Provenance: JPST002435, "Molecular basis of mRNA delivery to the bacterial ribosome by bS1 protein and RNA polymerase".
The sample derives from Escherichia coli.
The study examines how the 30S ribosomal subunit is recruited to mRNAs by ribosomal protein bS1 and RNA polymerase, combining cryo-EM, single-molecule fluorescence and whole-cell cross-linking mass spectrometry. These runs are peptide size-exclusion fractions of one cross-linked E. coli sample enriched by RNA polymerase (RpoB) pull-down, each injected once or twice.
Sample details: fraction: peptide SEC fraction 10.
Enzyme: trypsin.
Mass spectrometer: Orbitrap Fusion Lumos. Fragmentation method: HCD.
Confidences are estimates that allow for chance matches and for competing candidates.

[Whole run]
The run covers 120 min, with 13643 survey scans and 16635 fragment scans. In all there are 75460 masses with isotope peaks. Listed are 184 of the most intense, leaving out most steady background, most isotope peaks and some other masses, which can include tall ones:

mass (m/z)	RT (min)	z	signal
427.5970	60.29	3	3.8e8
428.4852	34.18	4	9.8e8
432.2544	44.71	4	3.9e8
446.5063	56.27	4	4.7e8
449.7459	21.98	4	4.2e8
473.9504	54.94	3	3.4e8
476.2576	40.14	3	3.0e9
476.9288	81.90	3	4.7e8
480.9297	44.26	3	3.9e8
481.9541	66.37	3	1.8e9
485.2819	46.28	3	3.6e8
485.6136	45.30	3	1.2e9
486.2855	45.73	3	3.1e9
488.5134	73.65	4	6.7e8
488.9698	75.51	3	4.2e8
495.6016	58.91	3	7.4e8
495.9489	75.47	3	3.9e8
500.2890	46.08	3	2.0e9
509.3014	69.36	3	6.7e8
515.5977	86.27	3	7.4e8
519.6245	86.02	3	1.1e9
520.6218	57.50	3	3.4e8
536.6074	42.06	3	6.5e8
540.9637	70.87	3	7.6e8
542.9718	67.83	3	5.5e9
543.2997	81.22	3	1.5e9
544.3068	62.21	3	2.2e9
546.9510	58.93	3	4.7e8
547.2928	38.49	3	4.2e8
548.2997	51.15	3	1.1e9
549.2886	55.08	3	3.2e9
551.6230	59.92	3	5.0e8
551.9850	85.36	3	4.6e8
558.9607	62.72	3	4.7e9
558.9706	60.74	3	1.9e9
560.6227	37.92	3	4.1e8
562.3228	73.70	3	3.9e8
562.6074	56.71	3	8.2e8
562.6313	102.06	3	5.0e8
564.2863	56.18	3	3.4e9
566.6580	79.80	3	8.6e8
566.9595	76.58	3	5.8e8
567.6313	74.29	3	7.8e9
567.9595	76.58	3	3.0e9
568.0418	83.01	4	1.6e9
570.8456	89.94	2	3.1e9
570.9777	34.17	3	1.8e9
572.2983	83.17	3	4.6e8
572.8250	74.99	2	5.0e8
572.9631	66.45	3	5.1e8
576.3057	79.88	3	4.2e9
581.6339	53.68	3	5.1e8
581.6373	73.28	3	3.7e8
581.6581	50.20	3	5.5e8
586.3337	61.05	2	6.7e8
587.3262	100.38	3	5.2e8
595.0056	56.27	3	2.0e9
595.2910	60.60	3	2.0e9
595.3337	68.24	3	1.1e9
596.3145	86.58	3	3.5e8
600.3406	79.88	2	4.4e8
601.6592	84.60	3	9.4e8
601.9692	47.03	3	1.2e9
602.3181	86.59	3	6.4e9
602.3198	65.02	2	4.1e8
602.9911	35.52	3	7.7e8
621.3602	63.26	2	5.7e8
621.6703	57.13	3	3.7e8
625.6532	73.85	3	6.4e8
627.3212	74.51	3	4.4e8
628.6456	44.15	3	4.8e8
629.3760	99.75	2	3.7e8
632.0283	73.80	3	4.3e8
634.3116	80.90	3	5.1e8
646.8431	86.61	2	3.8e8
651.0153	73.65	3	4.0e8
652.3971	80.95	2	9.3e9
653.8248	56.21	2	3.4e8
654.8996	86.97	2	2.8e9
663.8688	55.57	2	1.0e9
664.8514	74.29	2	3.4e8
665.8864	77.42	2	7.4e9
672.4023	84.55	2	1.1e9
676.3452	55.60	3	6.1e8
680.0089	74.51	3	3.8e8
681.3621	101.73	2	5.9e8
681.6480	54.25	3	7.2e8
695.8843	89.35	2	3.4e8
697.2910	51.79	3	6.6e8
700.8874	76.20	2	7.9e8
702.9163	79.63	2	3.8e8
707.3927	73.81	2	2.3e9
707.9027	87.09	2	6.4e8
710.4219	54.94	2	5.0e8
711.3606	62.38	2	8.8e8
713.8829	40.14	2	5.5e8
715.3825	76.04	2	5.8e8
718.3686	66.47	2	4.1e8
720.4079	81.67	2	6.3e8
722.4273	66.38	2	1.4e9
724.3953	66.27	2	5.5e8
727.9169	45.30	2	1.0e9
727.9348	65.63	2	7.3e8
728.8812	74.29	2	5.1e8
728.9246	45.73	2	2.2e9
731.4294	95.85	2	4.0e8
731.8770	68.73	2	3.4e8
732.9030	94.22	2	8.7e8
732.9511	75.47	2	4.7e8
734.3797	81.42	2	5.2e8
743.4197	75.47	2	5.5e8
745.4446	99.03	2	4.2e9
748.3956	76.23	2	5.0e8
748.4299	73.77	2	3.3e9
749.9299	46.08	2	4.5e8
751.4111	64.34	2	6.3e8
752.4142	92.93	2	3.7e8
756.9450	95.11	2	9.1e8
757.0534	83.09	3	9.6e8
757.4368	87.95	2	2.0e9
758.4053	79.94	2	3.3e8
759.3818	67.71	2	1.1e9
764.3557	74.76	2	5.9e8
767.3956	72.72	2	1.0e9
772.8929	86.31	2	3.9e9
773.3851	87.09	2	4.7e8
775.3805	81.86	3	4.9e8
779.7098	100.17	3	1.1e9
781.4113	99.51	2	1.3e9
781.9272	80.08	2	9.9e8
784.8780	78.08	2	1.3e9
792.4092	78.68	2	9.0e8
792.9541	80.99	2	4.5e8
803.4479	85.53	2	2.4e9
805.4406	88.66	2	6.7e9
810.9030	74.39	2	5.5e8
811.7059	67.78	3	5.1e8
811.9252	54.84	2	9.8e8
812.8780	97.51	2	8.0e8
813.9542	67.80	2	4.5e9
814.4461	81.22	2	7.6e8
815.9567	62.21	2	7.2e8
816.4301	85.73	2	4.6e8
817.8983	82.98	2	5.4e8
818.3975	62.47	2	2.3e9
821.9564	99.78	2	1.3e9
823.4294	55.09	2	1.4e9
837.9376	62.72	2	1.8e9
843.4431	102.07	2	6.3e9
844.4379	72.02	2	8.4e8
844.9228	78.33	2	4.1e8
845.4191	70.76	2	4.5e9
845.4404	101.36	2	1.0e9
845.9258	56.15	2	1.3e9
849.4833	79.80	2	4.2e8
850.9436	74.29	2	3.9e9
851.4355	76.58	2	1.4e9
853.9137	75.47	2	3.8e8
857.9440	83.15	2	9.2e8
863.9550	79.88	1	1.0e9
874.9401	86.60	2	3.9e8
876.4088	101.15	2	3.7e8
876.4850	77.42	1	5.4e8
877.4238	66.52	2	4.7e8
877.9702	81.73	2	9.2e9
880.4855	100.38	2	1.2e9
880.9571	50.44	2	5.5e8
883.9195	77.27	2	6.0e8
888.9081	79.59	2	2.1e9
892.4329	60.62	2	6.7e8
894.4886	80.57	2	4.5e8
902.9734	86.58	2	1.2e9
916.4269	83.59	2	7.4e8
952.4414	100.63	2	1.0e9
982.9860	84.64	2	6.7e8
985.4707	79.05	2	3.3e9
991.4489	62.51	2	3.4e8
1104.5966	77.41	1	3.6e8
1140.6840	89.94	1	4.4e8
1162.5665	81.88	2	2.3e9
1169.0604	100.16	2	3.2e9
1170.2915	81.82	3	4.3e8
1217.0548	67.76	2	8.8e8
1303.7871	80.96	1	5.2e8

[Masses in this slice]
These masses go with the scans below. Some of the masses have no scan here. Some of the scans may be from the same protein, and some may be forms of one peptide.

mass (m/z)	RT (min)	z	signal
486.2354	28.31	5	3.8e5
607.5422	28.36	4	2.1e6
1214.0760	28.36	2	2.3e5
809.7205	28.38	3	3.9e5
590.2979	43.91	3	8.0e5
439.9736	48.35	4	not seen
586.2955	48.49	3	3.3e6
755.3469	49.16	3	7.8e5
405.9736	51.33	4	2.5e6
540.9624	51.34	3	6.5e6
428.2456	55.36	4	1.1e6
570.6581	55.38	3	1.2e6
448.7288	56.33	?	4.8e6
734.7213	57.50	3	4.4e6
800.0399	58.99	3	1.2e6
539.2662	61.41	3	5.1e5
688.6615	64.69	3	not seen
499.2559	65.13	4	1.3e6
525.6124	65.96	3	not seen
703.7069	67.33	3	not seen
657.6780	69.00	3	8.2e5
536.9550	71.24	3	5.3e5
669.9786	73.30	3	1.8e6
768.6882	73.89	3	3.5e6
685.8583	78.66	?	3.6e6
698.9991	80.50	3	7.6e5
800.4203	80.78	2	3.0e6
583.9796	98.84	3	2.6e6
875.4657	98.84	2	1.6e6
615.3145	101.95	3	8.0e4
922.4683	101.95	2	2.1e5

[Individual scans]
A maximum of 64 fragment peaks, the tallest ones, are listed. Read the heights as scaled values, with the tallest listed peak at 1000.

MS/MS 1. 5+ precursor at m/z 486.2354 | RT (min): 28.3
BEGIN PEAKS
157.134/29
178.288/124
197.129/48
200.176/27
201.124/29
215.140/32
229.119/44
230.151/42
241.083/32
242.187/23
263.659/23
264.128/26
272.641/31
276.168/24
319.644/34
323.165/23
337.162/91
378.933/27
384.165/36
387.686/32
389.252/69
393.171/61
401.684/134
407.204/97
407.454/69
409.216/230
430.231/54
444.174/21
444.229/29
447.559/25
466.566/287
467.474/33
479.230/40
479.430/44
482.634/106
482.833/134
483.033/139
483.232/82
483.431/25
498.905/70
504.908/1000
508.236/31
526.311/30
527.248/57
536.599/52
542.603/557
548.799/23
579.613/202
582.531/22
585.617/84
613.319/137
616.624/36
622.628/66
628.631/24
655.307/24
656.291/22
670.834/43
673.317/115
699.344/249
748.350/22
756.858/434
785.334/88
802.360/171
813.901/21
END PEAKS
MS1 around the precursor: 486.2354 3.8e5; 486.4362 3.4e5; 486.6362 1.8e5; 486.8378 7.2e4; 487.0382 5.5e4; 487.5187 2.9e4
Top hit: TKEANEEIDGDERPETSHLTR
Reliability: very high
Source protein: Dye-decolorizing peroxidase YfeX (yfeX, Q8XBI9)
Annotation:
504.908 → y13³⁺
542.603 → y14³⁺
756.858 → y13²⁺
466.566 → y12³⁺
699.344 → y12²⁺
409.216 → y10³⁺
802.360 → b7
483.033 → p-NH3⁵⁺ M+1
613.319 → y10²⁺
401.684 → b7²⁺
482.833 → p-NH3⁵⁺
673.317 → b6
482.634 → p-H2O⁵⁺
337.162 → b6²⁺
785.334 → b7-NH3
585.617 → y15³⁺
483.232 → p-NH3⁵⁺ M+2
389.252 → y3
393.171 → b7-NH3²⁺
527.248 → b5-NH3
430.231 → b4
197.129 → int LT-H2O
229.119 → int ID
670.834 → y11²⁺
230.151 → b2
215.140 → int LT
272.641 → b5²⁺
526.311 → y4
201.124 → int ID-CO
264.128 → b5-NH3²⁺
483.431 → p-NH3⁵⁺ M+3
447.559 → y11³⁺
655.307 → b6-H2O
628.631 → y16³⁺
276.168 → y2
548.799 → y9²⁺
263.659 → y4²⁺
748.350 → y13-NH3²⁺
656.291 → b6-NH3
444.174 → int EANE

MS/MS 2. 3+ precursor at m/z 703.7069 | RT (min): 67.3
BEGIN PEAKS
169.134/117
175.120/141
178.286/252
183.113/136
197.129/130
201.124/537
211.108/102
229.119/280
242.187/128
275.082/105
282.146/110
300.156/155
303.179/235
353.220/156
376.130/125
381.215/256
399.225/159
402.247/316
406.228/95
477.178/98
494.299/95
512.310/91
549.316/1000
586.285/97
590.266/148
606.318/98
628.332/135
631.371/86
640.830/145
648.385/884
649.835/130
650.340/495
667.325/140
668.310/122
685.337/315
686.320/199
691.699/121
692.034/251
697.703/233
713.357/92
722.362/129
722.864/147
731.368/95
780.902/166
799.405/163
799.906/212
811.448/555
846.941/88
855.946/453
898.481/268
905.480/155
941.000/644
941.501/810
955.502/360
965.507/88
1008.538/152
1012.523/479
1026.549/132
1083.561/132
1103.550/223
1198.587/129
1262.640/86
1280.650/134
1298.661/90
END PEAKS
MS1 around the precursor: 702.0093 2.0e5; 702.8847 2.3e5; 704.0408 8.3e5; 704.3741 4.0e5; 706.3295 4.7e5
Top hit: EVAVIKDGVDAGGSYVFVQR
Reliability: very high
Source protein: Dye-decolorizing peroxidase YfeX (yfeX, Q8XBI9)
Annotation:
549.316 → y4
648.385 → y5
941.501 → y18²⁺ M+1
941.000 → y18²⁺
811.448 → y6
201.124 → a2
1012.523 → y9
855.946 → y16²⁺
955.502 → y8
402.247 → y3
229.119 → b2
898.481 → y7
381.215 → b4-H2O
303.179 → y2
697.703 → p-H2O³⁺
799.906 → y15²⁺ M+1
780.902 → b16²⁺
799.405 → y15²⁺
399.225 → b4
300.156 → b3
905.480 → y17²⁺
1008.538 → b10-H2O
722.864 → b15-H2O²⁺ M+1
640.830 → b14-H2O²⁺
175.120 → y1
1280.650 → b14-H2O
1026.549 → b10
1083.561 → y10
649.835 → b14²⁺
1198.587 → y11
722.362 → b15-H2O²⁺
242.187 → int IK
282.146 → b3-H2O
211.108 → b2-H2O
606.318 → b13²⁺
406.228 → y6²⁺
494.299 → b5-H2O
731.368 → b15²⁺
512.310 → b5
1298.661 → b14
846.941 → y16-H2O²⁺

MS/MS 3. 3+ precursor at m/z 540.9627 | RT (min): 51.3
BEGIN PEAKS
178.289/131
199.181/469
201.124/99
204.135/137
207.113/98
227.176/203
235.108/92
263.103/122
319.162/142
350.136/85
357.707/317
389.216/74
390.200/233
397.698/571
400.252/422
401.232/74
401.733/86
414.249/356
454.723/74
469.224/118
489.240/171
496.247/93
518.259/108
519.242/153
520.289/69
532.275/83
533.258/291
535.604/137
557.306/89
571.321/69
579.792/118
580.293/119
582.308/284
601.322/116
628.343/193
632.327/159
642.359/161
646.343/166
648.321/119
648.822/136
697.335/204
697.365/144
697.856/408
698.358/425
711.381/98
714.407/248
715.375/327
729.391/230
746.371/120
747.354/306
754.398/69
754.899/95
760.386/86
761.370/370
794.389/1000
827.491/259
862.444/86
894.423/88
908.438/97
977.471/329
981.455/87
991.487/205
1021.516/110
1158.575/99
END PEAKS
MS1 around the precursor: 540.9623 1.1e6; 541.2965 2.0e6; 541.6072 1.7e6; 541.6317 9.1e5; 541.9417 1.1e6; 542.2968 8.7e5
Top hit: LIVHHNLPDLMYR
Reliability: very high
Source protein: Inducible lysine decarboxylase (cadA, P0A9H4)
Annotation:
794.389 → y6
397.698 → y6²⁺
199.181 → a2
698.358 → y11²⁺ M+1
697.856 → y11²⁺
414.249 → b7²⁺
715.375 → b12-NH3²⁺
357.707 → b6²⁺
582.308 → y4
827.491 → b7
714.407 → b6
697.335 → y5
227.176 → b2
648.822 → y10²⁺ M+1
648.321 → y10²⁺
580.293 → y9²⁺ M+1
469.224 → y3
579.792 → y9²⁺
1021.516 → y8
1158.575 → y9
754.899 → y12²⁺ M+1
754.398 → y12²⁺
520.289 → b9²⁺

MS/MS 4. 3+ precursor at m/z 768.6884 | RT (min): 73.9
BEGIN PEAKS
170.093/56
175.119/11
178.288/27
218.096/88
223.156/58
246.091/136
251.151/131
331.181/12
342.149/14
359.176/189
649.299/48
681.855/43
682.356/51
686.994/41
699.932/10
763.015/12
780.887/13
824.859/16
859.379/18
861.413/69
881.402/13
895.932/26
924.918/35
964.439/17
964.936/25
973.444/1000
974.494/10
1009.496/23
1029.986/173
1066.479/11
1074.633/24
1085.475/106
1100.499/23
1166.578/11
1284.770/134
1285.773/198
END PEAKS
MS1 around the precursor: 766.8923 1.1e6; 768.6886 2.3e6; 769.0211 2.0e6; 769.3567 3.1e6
Top hit: NMLPSLYREDPEFYENMR
Reliability: high
Source protein: Inducible lysine decarboxylase (cadA, P0A9H4)
Annotation:
973.444 → y15²⁺
359.176 → b3
1029.986 → y16²⁺
246.091 → b2
1085.475 → y8
218.096 → a2
649.299 → y15³⁺
686.994 → y16³⁺
924.918 → y14²⁺
964.936 → y15-NH3²⁺
859.379 → y6
964.439 → y15-H2O²⁺
824.859 → y12²⁺
342.149 → b3-NH3
881.402 → y13²⁺
331.181 → a3
763.015 → p-NH3³⁺
175.119 → y1

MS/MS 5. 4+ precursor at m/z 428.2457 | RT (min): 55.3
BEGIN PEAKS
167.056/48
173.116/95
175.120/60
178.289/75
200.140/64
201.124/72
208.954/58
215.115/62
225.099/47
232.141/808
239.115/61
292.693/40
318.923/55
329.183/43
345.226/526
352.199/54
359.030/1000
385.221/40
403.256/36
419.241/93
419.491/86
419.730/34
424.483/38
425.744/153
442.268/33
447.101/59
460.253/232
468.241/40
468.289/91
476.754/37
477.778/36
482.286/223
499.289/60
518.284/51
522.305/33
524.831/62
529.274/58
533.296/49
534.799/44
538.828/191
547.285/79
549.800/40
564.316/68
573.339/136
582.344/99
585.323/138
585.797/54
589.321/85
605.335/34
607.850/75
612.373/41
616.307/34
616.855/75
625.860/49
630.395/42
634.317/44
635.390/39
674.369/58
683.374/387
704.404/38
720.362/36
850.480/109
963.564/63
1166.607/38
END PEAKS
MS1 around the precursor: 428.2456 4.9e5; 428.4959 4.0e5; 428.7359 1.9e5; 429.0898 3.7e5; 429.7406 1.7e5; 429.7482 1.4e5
Top hit: AKELGITHIISSDLGR
Reliability: very high
Source protein: Probable phosphoglycerate mutase GpmB (gpmB, P0A7A3)
Annotation:
232.141 → y2
345.226 → y3
683.374 → b13²⁺
460.253 → y4
482.286 → b9²⁺
538.828 → b10²⁺
425.744 → b8²⁺
573.339 → b11-H2O²⁺
850.480 → b8
582.344 → b11²⁺
173.116 → y3²⁺
547.285 → y5
616.855 → b12-H2O²⁺
201.124 → int IS
200.140 → b2
963.564 → b9
215.115 → y2-NH3
239.115 → int TH
175.120 → y1
499.289 → b5
674.369 → b13-H2O²⁺
529.274 → y5-H2O
352.199 → int ITH
625.860 → b12²⁺
634.317 → y6
329.183 → b3
612.373 → b6
549.800 → y10²⁺
616.307 → y6-H2O
442.268 → b4

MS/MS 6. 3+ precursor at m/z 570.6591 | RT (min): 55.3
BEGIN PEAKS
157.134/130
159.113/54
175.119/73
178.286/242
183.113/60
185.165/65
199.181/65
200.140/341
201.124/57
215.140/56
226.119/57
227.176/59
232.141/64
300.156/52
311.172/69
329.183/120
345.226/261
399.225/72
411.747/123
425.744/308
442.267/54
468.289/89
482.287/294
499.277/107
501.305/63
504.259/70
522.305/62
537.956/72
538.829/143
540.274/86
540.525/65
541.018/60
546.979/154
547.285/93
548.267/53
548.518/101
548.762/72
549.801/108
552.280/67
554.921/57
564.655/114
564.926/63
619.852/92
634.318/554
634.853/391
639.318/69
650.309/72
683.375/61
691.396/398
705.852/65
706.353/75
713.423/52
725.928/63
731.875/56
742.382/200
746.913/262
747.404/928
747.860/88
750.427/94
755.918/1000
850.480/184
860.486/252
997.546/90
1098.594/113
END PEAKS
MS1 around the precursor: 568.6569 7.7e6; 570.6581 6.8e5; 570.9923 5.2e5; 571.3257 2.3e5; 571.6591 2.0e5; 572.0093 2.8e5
Same neutral mass as scan 5, at another charge and at about the same time. Shared peaks include that scan's b10²⁺, b13²⁺, y1, y2, y3, y5, y6 and y10²⁺.
Top hit: AKELGITHIISSDLGR
Reliability: very high
Source protein: Probable phosphoglycerate mutase GpmB (gpmB, P0A7A3)
Annotation:
755.918 → y14²⁺
747.404 → y7
634.318 → y6
691.396 → y13²⁺
634.853 → y12²⁺
200.140 → b2
425.744 → b8²⁺
482.287 → b9²⁺
746.913 → y14-H2O²⁺
345.226 → y3
860.486 → y8
850.480 → b8
546.979 → y15³⁺
538.829 → b10²⁺
329.183 → b3
564.655 → p-H2O³⁺
1098.594 → y10
549.801 → y10²⁺
499.277 → y9²⁺
547.285 → y5
997.546 → y9
175.119 → y1
311.172 → b3-H2O
199.181 → int II-CO
232.141 → y2
683.375 → b13²⁺
183.113 → b2-NH3
227.176 → int II
201.124 → int IS
215.140 → int IT
442.267 → b4
300.156 → int ELG
713.423 → b7

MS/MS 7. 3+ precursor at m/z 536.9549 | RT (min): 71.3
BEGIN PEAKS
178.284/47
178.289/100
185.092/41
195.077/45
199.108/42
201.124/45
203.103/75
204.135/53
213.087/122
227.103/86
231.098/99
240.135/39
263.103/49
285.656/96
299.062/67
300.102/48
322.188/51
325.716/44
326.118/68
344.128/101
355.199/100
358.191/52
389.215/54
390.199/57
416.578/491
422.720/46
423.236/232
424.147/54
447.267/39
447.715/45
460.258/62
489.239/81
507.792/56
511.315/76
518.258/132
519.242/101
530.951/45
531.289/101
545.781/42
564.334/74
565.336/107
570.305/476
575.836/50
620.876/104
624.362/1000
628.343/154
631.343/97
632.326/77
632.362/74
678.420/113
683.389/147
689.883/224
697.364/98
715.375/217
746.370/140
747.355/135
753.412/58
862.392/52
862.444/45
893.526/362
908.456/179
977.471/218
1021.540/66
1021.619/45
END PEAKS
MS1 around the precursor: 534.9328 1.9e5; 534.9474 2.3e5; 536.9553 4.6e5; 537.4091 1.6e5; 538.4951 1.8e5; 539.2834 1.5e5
Top hit: ETMPEKPLLFTFR
Reliability: very high
Source protein: 3-dehydroquinate dehydratase (aroD, P05194)
Annotation:
624.362 → y10²⁺
416.578 → y10³⁺
570.305 → y4
893.526 → y7
423.236 → y3
689.883 → y11²⁺
908.456 → b8-H2O
683.389 → y5
213.087 → b2-H2O
678.420 → int PEKPLL
565.336 → int PEKPL
344.128 → b3-H2O
355.199 → int PEK
231.098 → b2
285.656 → y4²⁺
227.103 → int PE
511.315 → y8²⁺
203.103 → a2
1021.540 → b9-H2O
460.258 → y11³⁺
322.188 → y2
575.836 → y9²⁺
1021.619 → y8
530.951 → p-H2O³⁺
199.108 → int PE-CO
447.267 → y7²⁺

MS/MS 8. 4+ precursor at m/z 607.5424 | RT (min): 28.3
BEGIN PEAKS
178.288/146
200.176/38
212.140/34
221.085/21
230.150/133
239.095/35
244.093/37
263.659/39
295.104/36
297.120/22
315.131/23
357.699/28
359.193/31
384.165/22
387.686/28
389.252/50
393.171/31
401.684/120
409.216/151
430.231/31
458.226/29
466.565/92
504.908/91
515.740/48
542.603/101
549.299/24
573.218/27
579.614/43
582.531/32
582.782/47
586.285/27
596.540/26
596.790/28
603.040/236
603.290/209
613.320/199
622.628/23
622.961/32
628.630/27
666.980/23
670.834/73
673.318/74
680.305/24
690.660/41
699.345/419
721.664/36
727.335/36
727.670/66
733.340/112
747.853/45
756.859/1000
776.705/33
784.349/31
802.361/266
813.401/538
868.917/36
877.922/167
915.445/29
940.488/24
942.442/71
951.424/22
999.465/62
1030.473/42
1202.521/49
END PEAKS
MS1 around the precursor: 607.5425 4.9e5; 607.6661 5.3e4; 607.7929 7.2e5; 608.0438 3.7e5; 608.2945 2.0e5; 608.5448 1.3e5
Same neutral mass as scan 1, in a different charge state and at about the same time. Shared peaks include that scan's y10³⁺, y11²⁺, y12²⁺, y12³⁺, y13²⁺, y13³⁺, y14³⁺ and y16³⁺.
Top hit: TKEANEEIDGDERPETSHLTR
Reliability: very high
Source protein: Dye-decolorizing peroxidase YfeX (yfeX, Q8XBI9)
Annotation:
756.859 → y13²⁺
813.401 → y14²⁺
699.345 → y12²⁺
802.361 → b7
603.040 → p-H2O⁴⁺
603.290 → p-NH3⁴⁺
613.320 → y10²⁺
877.922 → y15²⁺
409.216 → y10³⁺
230.150 → b2
401.684 → b7²⁺
733.340 → y19³⁺
542.603 → y14³⁺
466.565 → y12³⁺
504.908 → y13³⁺
673.318 → b6
670.834 → y11²⁺
942.442 → y16²⁺
999.465 → y17²⁺
389.252 → y3
1202.521 → b11
515.740 → b9²⁺
747.853 → y13-H2O²⁺
1030.473 → b9
263.659 → y4²⁺
244.093 → int NE
868.917 → y15-H2O²⁺
212.140 → b2-H2O
393.171 → b7-NH3²⁺
784.349 → b7-H2O
359.193 → b3
430.231 → b4
458.226 → b8²⁺
915.445 → b8
357.699 → y6²⁺
628.630 → y16³⁺
940.488 → y8
680.305 → b18³⁺
315.131 → int EAN
951.424 → b17²⁺
297.120 → int EAN-H2O

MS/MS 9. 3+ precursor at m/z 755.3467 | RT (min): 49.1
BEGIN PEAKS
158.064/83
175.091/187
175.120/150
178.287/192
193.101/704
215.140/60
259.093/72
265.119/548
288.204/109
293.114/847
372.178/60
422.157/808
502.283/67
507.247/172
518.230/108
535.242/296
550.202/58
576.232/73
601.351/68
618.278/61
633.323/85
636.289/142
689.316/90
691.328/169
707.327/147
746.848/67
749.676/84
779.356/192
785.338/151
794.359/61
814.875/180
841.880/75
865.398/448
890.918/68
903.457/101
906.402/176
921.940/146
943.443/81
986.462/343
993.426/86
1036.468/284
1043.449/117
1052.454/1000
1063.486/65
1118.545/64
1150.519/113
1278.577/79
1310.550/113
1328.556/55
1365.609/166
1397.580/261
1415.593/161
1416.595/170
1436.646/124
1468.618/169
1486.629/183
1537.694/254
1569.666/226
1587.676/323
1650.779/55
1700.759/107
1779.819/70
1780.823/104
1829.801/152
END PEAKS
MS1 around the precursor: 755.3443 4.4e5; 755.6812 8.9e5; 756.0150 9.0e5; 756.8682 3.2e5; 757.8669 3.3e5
Top hit: no peptide assigned

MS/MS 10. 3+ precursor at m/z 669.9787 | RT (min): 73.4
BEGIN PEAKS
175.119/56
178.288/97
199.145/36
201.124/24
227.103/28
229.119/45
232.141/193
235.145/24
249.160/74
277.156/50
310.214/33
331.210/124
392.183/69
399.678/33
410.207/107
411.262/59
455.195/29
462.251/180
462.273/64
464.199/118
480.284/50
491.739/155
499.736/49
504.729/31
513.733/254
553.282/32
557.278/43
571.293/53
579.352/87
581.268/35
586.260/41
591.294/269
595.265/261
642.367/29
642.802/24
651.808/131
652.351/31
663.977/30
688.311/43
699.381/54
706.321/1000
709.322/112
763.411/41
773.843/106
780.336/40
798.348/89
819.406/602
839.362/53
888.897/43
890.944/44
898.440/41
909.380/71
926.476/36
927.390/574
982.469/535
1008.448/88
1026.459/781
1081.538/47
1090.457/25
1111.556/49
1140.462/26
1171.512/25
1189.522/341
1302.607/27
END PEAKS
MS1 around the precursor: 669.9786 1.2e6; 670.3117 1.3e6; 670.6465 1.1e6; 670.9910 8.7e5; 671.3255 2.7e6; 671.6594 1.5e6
Top hit: ELHGMTEEVYLDEMVGR
Reliability: very high
Source protein: Inducible lysine decarboxylase (cadA, P0A9H4)
Annotation:
706.321 → y6
1026.459 → b9
819.406 → y7
927.390 → b8
982.469 → y8
1189.522 → b10
591.294 → y5
595.265 → b10²⁺
513.733 → b9²⁺
232.141 → y2
462.251 → y4
491.739 → y8²⁺
651.808 → b11²⁺
331.210 → y3
464.199 → b8²⁺
709.322 → b12²⁺
410.207 → y7²⁺
773.843 → b13²⁺
798.348 → b7
1008.448 → b9-H2O
249.160 → int YL-CO
909.380 → b8-H2O
392.183 → int EVY
175.119 → y1
839.362 → b14²⁺
277.156 → int YL
1081.538 → y9
229.119 → int EV
688.311 → y6-H2O
888.897 → b15²⁺
586.260 → b10-H2O²⁺
780.336 → b7-H2O
399.678 → b7²⁺
504.729 → b9-H2O²⁺
663.977 → p-H2O³⁺
455.195 → b8-H2O²⁺
1302.607 → b11
1171.512 → b10-H2O
642.802 → b11-H2O²⁺
201.124 → int EV-CO

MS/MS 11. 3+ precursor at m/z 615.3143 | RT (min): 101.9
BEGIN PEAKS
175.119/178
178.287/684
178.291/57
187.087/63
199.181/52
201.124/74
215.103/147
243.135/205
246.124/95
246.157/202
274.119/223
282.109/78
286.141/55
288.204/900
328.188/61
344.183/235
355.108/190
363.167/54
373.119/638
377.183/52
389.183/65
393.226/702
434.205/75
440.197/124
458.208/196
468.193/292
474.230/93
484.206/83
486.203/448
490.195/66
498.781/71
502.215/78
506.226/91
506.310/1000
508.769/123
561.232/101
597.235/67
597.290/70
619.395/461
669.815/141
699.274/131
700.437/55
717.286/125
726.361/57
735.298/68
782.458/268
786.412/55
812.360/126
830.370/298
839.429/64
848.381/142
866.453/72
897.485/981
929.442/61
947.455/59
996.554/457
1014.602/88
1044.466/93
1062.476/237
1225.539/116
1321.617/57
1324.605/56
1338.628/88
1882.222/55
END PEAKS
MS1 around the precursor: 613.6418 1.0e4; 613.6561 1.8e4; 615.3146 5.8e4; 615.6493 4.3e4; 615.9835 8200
Top hit: SWTDASSIVDYLIFAR
Reliability: very high
Source protein: Uncharacterized protein YcgB (ycgB, P29013)
Annotation:
506.310 → y4
897.485 → y7
393.226 → y3
619.395 → y5
996.554 → y8
830.370 → b8-H2O
782.458 → y6
1062.476 → b10
274.119 → b2
246.157 → y2
175.119 → y1
215.103 → int VD
848.381 → b8
717.286 → b7-H2O
1225.539 → b11
561.232 → b5
246.124 → a2
1044.466 → b10-H2O
1338.628 → b12
201.124 → int SI
498.781 → y8²⁺
735.298 → b7
490.195 → b4
929.442 → b9-H2O
328.188 → int IVD
947.455 → b9

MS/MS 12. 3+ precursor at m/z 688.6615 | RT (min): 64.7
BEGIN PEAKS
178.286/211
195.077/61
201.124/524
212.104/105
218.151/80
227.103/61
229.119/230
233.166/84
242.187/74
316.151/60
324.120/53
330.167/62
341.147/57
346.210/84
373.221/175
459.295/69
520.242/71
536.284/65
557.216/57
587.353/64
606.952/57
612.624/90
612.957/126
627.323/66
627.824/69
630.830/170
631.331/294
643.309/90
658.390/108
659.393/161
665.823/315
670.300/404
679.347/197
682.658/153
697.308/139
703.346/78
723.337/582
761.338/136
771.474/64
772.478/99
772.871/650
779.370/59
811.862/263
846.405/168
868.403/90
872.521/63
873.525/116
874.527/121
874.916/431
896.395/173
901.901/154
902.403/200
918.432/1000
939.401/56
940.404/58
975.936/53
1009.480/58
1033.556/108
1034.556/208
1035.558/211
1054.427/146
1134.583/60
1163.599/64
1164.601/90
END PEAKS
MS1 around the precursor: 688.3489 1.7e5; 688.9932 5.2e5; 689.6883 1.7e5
Top hit: DLSGFVDGTE(+14.02)NPAGEETRR
Reliability: very low
Close rivals: DLSGFVDGTENPAGE(+14.02)ETRR - very low; DLSGFVDGTENPAGEE(+14.02)TRR - very low; DLSGFVDGTENPAGEETR(+14.02)R - very low
The peaks do not settle the modification site.
Source protein: Dye-decolorizing peroxidase YfeX (yfeX, Q8XBI9), if the peptide is right
Annotation, assuming the first:
918.432 → y17²⁺
772.871 → y14²⁺
723.337 → y13²⁺
201.124 → a2
874.916 → y16²⁺
665.823 → y12²⁺
229.119 → b2
846.405 → y15²⁺
682.658 → p-H2O³⁺
612.957 → y17³⁺ M+1
212.104 → int NP
612.624 → y17³⁺
520.242 → b5
316.151 → b3

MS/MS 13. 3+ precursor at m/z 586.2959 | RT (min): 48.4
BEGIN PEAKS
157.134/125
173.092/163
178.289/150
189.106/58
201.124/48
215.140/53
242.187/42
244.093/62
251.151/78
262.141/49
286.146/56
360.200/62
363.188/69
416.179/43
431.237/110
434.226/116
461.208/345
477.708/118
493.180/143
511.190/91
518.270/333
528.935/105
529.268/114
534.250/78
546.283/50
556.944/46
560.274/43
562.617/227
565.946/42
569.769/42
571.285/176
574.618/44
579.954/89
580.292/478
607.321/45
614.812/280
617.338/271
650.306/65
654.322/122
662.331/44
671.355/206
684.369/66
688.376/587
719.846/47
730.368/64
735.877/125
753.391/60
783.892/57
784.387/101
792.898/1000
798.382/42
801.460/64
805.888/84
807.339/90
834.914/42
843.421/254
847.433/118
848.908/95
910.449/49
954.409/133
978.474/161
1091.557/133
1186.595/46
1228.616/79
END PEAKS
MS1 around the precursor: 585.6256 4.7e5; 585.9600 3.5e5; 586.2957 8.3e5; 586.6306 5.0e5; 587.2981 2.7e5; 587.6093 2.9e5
Top hit: ATNELHLMYLHATDK
Reliability: very high
Source protein: Bifunctional glutathionylspermidine synthetase/amidase (gss, P0AES0)
Annotation:
792.898 → y13²⁺
580.292 → p-H2O³⁺
614.812 → y10²⁺
843.421 → y14²⁺
562.617 → y14³⁺
671.355 → y11²⁺
571.285 → y5
173.092 → b2
978.474 → y8
1091.557 → y9
735.877 → y12²⁺
847.433 → y7
434.226 → y4
529.268 → b5
528.935 → y13³⁺
784.387 → y13-NH3²⁺
805.888 → b14²⁺
1228.616 → y10
251.151 → int LH
363.188 → y3
684.369 → y6
244.093 → int NE
783.892 → y13-H2O²⁺
286.146 → y5²⁺
546.283 → y9²⁺
910.449 → b8
262.141 → y2
1186.595 → b10
662.331 → b11²⁺
416.179 → b4
834.914 → y14-NH3²⁺

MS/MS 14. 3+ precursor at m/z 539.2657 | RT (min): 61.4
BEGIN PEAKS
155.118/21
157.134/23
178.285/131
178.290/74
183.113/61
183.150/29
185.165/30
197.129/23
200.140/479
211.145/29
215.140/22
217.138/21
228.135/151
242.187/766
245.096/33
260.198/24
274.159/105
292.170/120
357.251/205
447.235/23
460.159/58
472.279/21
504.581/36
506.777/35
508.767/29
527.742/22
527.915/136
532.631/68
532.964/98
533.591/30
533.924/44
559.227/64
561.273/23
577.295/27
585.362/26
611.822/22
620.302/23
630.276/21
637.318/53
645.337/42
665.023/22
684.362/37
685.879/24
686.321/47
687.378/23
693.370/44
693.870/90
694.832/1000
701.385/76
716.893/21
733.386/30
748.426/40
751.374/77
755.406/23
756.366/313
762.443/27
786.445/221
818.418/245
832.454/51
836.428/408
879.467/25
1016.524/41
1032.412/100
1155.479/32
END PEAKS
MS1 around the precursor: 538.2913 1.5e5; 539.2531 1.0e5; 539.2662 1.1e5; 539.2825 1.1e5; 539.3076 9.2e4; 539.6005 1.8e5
Top hit: NIDNE(+14.02)HMYLDPIK
Reliability: high
Source protein: Inducible lysine decarboxylase (cadA, P0A9H4)
Annotation:
694.832 → y11²⁺
242.187 → y2-H2O
200.140 → a2
357.251 → y3
228.135 → b2
751.374 → y12²⁺
637.318 → y10²⁺
686.321 → y11-NH3²⁺
533.924 → p-NH3³⁺ M+1
1016.524 → y8
748.426 → y6
533.591 → p-NH3³⁺
508.767 → y8²⁺
585.362 → y5
879.467 → y7
260.198 → y2
630.276 → b10²⁺
472.279 → y4

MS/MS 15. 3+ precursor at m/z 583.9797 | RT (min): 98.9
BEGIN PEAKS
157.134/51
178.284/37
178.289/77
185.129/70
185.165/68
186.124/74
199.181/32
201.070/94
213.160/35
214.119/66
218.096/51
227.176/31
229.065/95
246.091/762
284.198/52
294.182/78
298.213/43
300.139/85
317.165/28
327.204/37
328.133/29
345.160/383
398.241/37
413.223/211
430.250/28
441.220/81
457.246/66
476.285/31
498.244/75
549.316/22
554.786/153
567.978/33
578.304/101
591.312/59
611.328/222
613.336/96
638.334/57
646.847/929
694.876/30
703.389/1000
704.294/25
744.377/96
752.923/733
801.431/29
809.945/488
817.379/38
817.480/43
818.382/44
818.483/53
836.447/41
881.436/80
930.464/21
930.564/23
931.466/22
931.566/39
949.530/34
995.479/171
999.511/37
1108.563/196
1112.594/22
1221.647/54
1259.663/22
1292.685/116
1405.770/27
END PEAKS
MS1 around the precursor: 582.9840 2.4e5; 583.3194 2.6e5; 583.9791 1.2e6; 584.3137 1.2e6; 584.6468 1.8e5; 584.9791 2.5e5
Top hit: MNVIAILNHMGVYFK
Reliability: very high
Source protein: Inducible lysine decarboxylase (cadA, P0A9H4)
Annotation:
703.389 → y12²⁺
646.847 → y11²⁺
246.091 → b2
752.923 → y13²⁺
809.945 → y14²⁺
345.160 → b3
611.328 → y10²⁺
1108.563 → y9
995.479 → y8
554.786 → y9²⁺
1292.685 → y11
578.304 → p-NH3³⁺
744.377 → y6
613.336 → y5
229.065 → b2-NH3
441.220 → y7²⁺
881.436 → y7
294.182 → y2
498.244 → y8²⁺
186.124 → int NV-CO
185.129 → int IA
185.165 → int VI-CO
214.119 → int NV
457.246 → y3
1221.647 → y10
284.198 → int VIA
157.134 → int IA-CO
218.096 → a2
298.213 → int IAI
398.241 → int NVIA
327.204 → int NVI
213.160 → int VI
199.181 → int IL-CO
227.176 → int IL
694.876 → y12-NH3²⁺
801.431 → y14-NH3²⁺
328.133 → b3-NH3
317.165 → a3
1405.770 → y12

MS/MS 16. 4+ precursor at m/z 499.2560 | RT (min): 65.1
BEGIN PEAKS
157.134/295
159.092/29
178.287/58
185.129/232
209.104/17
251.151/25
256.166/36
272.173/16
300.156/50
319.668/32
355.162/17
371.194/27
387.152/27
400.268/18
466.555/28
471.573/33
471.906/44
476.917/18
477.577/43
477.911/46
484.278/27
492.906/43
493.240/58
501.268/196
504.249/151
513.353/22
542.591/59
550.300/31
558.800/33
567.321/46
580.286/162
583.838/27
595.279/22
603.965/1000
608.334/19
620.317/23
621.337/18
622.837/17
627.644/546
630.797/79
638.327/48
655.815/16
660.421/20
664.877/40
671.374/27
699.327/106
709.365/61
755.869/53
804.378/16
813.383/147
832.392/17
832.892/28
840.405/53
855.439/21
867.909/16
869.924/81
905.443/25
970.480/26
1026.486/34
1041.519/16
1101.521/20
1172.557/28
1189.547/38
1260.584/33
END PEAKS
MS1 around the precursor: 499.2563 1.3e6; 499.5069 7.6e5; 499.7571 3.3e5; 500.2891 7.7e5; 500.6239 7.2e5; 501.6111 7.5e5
Top hit: LAALDLHAYWMAHPQEK
Reliability: very high
Source protein: Uncharacterized protein YecA (yecA, P0AD05)
Annotation:
603.965 → y15³⁺
627.644 → y16³⁺
157.134 → a2
185.129 → b2
501.268 → y4
580.286 → y14³⁺
504.249 → y12³⁺
813.383 → y13²⁺
699.327 → y11²⁺
869.924 → y14²⁺
630.797 → y10²⁺
709.365 → y6
542.591 → y13³⁺
840.405 → y7
755.869 → y12²⁺
300.156 → int ALD
638.327 → y5
1189.547 → y9
256.166 → b3
1026.486 → y8
1260.584 → y10
319.668 → y5²⁺
159.092 → imm(W)
466.555 → y11³⁺
371.194 → int AALD
484.278 → b5
905.443 → y15²⁺
251.151 → int LH
620.317 → y5-H2O
595.279 → y9²⁺
209.104 → int HA
355.162 → int PQE
804.378 → y13-H2O²⁺

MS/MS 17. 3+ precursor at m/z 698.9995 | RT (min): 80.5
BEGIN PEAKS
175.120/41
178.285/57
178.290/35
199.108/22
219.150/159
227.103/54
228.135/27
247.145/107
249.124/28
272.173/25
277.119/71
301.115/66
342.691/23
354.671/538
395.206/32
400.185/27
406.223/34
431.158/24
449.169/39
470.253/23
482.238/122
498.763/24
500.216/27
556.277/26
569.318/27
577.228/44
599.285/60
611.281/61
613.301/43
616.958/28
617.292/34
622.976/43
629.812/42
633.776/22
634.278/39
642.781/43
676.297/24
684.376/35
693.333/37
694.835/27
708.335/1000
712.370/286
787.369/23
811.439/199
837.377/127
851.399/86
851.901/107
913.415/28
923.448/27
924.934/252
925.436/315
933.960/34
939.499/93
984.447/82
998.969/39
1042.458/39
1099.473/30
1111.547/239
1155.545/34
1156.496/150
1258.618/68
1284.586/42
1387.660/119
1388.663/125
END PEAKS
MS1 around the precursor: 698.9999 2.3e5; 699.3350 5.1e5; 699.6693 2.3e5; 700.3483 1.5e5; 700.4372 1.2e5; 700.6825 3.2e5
Top hit: VPESWIVQGDFEPESGYR
Reliability: very high
Source protein: HTH-type transcriptional repressor PurR (purR, P0ACP8)
Annotation:
708.335 → y6
354.671 → y6²⁺
712.370 → b6
1111.547 → b10
811.439 → b7
1156.496 → y10
837.377 → y7
1388.663 → b12 M+1
482.238 → y4
1387.660 → b12
939.499 → b8
984.447 → y8
277.119 → int FE
1258.618 → b11
301.115 → int QGD
611.281 → y5
599.285 → b5
227.103 → int PE
613.301 → int PESWI
642.781 → y11²⁺
175.120 → y1
449.169 → int GDFE
684.376 → a6
395.206 → y3
1099.473 → y9
249.124 → int FE-CO
228.135 → int VQ
400.185 → int VQGD
500.216 → int PESW
199.108 → int PE-CO
633.776 → y11-H2O²⁺

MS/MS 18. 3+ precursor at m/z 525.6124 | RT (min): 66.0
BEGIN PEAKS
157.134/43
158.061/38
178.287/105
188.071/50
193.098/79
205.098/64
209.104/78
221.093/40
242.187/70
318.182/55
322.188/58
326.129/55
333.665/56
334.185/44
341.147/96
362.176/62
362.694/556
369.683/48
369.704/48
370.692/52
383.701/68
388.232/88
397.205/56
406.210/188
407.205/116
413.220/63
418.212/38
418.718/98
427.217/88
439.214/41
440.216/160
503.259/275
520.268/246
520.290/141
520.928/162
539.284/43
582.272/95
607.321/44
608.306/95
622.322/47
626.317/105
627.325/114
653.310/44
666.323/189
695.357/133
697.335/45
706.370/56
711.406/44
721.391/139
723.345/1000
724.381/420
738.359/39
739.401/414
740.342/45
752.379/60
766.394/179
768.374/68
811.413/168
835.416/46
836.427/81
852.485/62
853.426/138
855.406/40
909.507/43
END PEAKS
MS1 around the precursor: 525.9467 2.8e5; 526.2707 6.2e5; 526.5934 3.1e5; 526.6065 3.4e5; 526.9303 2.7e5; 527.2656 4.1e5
Top hit: VPQDVSLIGYDNVR
Reliability: very high
Source protein: HTH-type transcriptional repressor PurR (purR, P0ACP8)
Annotation:
723.345 → y6
739.401 → b7
503.259 → y4
666.323 → y5
440.216 → b4
721.391 → b7-H2O
626.317 → b6
418.718 → y7²⁺
341.147 → int PQD
608.306 → b6-H2O
388.232 → y3
836.427 → y7
362.176 → y6²⁺
852.485 → b8
333.665 → y5²⁺
711.406 → a7
539.284 → b5
909.507 → b9

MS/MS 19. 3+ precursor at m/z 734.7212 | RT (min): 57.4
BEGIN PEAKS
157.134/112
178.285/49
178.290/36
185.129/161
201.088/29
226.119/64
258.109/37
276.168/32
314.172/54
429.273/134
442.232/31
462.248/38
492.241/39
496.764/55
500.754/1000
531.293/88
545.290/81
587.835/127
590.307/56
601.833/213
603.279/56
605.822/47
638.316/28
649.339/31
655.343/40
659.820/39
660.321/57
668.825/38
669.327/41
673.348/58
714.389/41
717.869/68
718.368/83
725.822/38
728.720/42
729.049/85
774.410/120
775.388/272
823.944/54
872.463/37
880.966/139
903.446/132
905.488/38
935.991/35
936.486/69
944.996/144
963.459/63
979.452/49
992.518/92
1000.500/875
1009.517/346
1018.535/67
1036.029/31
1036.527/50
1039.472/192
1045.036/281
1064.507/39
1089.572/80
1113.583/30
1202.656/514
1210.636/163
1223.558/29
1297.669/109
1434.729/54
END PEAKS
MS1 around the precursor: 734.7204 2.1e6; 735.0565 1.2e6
Top hit: IAEQNVIHSPLPQGQQWTR
Reliability: very high
Source protein: Bifunctional glutathionylspermidine synthetase/amidase (gss, P0AES0)
Annotation:
500.754 → y8²⁺
1000.500 → y8
1202.656 → b11
1009.517 → y17²⁺
1045.036 → y18²⁺
775.388 → y6
601.833 → b11²⁺
1210.636 → y10
185.129 → b2
944.996 → y16²⁺
880.966 → y15²⁺
903.446 → y7
774.410 → y13²⁺
157.134 → a2
1297.669 → y11
992.518 → b9
729.049 → p-NH3³⁺
718.368 → y5
545.290 → b10²⁺
1089.572 → b10
936.486 → y16-NH3²⁺
717.869 → y12²⁺
226.119 → int PQ
673.348 → y17³⁺
590.307 → y4
496.764 → b9²⁺
1434.729 → y12
314.172 → b3
823.944 → y14²⁺
1036.527 → y18-NH3²⁺
605.822 → y10²⁺
728.720 → p-H2O³⁺
714.389 → b13²⁺
655.343 → b6
492.241 → y8-NH3²⁺
462.248 → y3
905.488 → b8
258.109 → int EQ
935.991 → y16-H2O²⁺
276.168 → y2
442.232 → b4
649.339 → y11²⁺
1036.029 → y18-H2O²⁺
1113.583 → y9
201.088 → int AE
638.316 → b6-NH3

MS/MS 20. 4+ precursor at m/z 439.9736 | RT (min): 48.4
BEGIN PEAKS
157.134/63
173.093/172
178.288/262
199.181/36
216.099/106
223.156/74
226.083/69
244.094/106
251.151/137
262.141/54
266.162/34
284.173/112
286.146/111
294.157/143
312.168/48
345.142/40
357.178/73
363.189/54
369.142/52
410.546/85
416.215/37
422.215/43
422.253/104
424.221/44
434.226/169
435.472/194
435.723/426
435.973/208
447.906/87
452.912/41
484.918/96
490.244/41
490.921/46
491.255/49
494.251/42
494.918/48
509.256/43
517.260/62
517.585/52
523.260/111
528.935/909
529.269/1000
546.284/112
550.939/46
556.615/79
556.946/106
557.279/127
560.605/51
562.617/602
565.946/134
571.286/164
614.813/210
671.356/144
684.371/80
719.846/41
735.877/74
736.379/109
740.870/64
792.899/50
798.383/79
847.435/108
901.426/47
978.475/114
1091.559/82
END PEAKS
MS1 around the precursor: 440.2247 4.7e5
The same neutral mass as scan 13, in a different charge state and at about the same time. The peaks in common include scan 13's y9, y9²⁺, y10²⁺, y11²⁺, y12²⁺, y13²⁺, y13³⁺ and y14³⁺.
Top hit: ATNELHLMYLHATDK
Reliability: very high
Source protein: Bifunctional glutathionylspermidine synthetase/amidase (gss, P0AES0)
Annotation:
529.269 → b5
528.935 → y13³⁺
562.617 → y14³⁺
435.723 → p-NH3⁴⁺
614.813 → y10²⁺
435.973 → p-NH3⁴⁺ M+1
435.472 → p-H2O⁴⁺
173.093 → b2
434.226 → y4
571.286 → y5
671.356 → y11²⁺
251.151 → int LH
978.475 → y8
546.284 → y9²⁺
286.146 → y5²⁺
736.379 → y12²⁺ M+1
847.435 → y7
216.099 → int TN
244.094 → int NE
447.906 → y11³⁺
1091.559 → y9
684.371 → y6
223.156 → int LH-CO
735.877 → y12²⁺
357.178 → int NEL
226.083 → int NE-H2O
262.141 → y2
363.189 → y3
792.899 → y13²⁺
491.255 → y12³⁺ M+1
490.921 → y12³⁺
424.221 → y7²⁺
422.215 → y14⁴⁺
345.142 → int TNE
416.215 → y4-H2O

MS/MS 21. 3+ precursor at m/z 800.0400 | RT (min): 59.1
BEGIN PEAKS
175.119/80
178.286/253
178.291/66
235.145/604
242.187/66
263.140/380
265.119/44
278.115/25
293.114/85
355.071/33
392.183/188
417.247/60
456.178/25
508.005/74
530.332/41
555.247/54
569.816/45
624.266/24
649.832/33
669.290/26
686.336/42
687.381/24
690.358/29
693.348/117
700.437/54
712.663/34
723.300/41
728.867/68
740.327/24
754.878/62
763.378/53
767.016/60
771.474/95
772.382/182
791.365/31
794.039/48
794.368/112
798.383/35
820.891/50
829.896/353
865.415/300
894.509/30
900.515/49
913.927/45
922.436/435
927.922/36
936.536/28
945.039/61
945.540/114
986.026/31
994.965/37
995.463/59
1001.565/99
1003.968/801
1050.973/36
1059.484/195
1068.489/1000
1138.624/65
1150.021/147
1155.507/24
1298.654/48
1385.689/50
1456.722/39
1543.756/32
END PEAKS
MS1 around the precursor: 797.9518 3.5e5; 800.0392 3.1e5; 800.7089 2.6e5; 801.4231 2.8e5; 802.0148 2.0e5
Top hit: VYEYNADSASC(+57.02)HTEAGLILER
Reliability: very high
Source protein: Bifunctional glutathionylspermidine synthetase/amidase (gss, P0AES0)
Annotation:
1068.489 → y19²⁺
1003.968 → y18²⁺
235.145 → a2
922.436 → y17²⁺
263.140 → b2
829.896 → y15²⁺
865.415 → y16²⁺
1059.484 → y19-H2O²⁺
392.183 → b3
772.382 → y14²⁺
1150.021 → y20²⁺
693.348 → y12²⁺
794.368 → p-NH3³⁺
1001.565 → y9
771.474 → y7
293.114 → int YE
175.119 → y1
728.867 → y13²⁺
1138.624 → y10
767.016 → y20³⁺
417.247 → y3
995.463 → y18-NH3²⁺
555.247 → b4
700.437 → y6
763.378 → y14-H2O²⁺
820.891 → y15-H2O²⁺
1385.689 → y12
900.515 → y8
1298.654 → y11
794.039 → p-H2O³⁺
569.816 → y10²⁺
913.927 → y17-NH3²⁺
265.119 → int YE-CO
530.332 → y4
723.300 → b6-NH3
1456.722 → y13
994.965 → y18-H2O²⁺
712.663 → y19³⁺
649.832 → y11²⁺
1543.756 → y14
669.290 → b5
456.178 → int YEY
278.115 → int YN
740.327 → b6

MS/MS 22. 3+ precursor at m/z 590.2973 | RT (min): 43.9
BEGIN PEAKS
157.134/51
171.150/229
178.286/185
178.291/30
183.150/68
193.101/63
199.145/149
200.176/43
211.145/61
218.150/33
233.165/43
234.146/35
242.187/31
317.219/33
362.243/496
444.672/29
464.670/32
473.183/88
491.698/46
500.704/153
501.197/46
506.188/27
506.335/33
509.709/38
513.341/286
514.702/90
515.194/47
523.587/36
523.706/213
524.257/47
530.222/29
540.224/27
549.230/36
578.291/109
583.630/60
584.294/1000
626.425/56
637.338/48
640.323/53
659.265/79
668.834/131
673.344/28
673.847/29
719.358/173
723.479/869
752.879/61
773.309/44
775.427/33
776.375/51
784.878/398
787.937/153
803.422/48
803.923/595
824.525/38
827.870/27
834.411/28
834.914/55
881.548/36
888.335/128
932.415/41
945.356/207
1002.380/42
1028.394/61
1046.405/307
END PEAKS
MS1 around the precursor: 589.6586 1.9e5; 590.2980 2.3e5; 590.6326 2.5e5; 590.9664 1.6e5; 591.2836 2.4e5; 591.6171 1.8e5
Top hit: ERDEENDGTPLPVVAK
Reliability: very high
Source protein: DNA topoisomerase 3 (topB, P14294)
Annotation:
584.294 → p-H2O³⁺
723.479 → y7
362.243 → y7²⁺
1046.405 → b9
513.341 → y5
171.150 → int VV-CO
523.706 → b9²⁺
945.356 → b8
199.145 → int VV
888.335 → b7
514.702 → b9-H2O²⁺
473.183 → b8²⁺
659.265 → b5
183.150 → int PL-CO
211.145 → int PL
1028.394 → b9-H2O
626.425 → y6
776.375 → b14²⁺
515.194 → b9-NH3²⁺
773.309 → b6
824.525 → y8
881.548 → y9
317.219 → y3
506.335 → int PLPVV
218.150 → y2
464.670 → b8-NH3²⁺
444.672 → b7²⁺
530.222 → b4

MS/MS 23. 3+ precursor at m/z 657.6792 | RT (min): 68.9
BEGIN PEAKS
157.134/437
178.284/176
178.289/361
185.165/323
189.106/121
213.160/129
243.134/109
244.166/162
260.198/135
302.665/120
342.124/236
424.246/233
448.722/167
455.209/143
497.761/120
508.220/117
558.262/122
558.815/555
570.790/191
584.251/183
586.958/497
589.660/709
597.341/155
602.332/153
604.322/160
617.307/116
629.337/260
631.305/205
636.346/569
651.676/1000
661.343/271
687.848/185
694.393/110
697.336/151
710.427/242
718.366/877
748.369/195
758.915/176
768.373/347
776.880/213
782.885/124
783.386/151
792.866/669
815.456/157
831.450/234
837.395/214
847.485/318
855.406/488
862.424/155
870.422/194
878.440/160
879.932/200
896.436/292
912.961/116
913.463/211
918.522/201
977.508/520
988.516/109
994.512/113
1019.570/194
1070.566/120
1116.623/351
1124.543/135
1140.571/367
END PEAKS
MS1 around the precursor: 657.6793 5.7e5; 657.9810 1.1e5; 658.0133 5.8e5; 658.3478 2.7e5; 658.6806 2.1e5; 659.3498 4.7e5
Top hit: EAILHGADAVYIGGPGFGAR
Reliability: high
Source protein: 23S rRNA 5-hydroxycytidine C2501 synthase (rlhA, P76104)
Annotation:
651.676 → p-H2O³⁺
718.366 → y8
977.508 → b10
1140.571 → b11
661.343 → y7
831.450 → y9
570.790 → b11²⁺
604.322 → y6
878.440 → b9
497.761 → y10²⁺
302.665 → y6²⁺
994.512 → y10

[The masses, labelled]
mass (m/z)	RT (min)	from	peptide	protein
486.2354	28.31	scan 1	TKEANEEIDGDERPETSHLTR	yfeX
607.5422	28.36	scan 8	TKEANEEIDGDERPETSHLTR	yfeX
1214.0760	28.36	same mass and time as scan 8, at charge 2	TKEANEEIDGDERPETSHLTR	yfeX
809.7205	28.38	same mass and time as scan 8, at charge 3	TKEANEEIDGDERPETSHLTR	yfeX
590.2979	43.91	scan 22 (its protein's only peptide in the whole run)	ERDEENDGTPLPVVAK	topB (rests on one peptide)
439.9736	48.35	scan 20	ATNELHLMYLHATDK	gss
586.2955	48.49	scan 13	ATNELHLMYLHATDK	gss
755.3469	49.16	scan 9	no label	-
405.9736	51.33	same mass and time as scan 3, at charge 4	LIVHHNLPDLMYR	cadA
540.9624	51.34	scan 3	LIVHHNLPDLMYR	cadA
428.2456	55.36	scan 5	AKELGITHIISSDLGR	gpmB
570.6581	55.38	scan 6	AKELGITHIISSDLGR	gpmB
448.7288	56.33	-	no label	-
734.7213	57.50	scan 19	IAEQNVIHSPLPQGQQWTR	gss
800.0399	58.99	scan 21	VYEYNADSASC(+57.02)HTEAGLILER	gss
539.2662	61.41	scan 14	NIDNE(+14.02)HMYLDPIK	cadA
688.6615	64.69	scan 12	DLSGFVDGTE(+14.02)NPAGEETRR (only a guess)	yfeX, if the peptide is right
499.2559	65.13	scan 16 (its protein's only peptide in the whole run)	LAALDLHAYWMAHPQEK	yecA (rests on one peptide)
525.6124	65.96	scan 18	VPQDVSLIGYDNVR	purR
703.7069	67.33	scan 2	EVAVIKDGVDAGGSYVFVQR	yfeX
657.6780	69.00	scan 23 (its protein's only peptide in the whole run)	EAILHGADAVYIGGPGFGAR	rlhA (rests on one peptide)
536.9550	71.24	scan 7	ETMPEKPLLFTFR	aroD
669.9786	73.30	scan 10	ELHGMTEEVYLDEMVGR	cadA
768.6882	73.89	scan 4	NMLPSLYREDPEFYENMR	cadA
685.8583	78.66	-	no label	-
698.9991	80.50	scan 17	VPESWIVQGDFEPESGYR	purR
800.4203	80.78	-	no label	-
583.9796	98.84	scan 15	MNVIAILNHMGVYFK	cadA
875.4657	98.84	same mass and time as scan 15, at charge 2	MNVIAILNHMGVYFK	cadA
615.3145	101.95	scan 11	SWTDASSIVDYLIFAR	ycgB
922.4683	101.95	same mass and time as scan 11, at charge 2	SWTDASSIVDYLIFAR	ycgB

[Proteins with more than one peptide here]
- Scans 1, 2 and 8: 2 peptides of Dye-decolorizing peroxidase YfeX (yfeX, Q8XBI9). These scans cover residues 156-175 and 198-218 of its 299 residues. Scan 12 may belong here too.
- Scans 3, 4, 10, 14 and 15: 5 peptides of Inducible lysine decarboxylase (cadA, P0A9H4). These scans cover residues 1-15, 478-490, 568-585, 596-608 and 627-643 of its 715 residues.
- Scans 13, 19, 20 and 21: 3 peptides of Bifunctional glutathionylspermidine synthetase/amidase (gss, P0AES0). These scans cover residues 145-163, 266-280 and 328-348 of its 619 residues.
- Scans 17 and 18: 2 peptides of HTH-type transcriptional repressor PurR (purR, P0ACP8). These scans cover residues 211-228 and 265-278 of its 341 residues.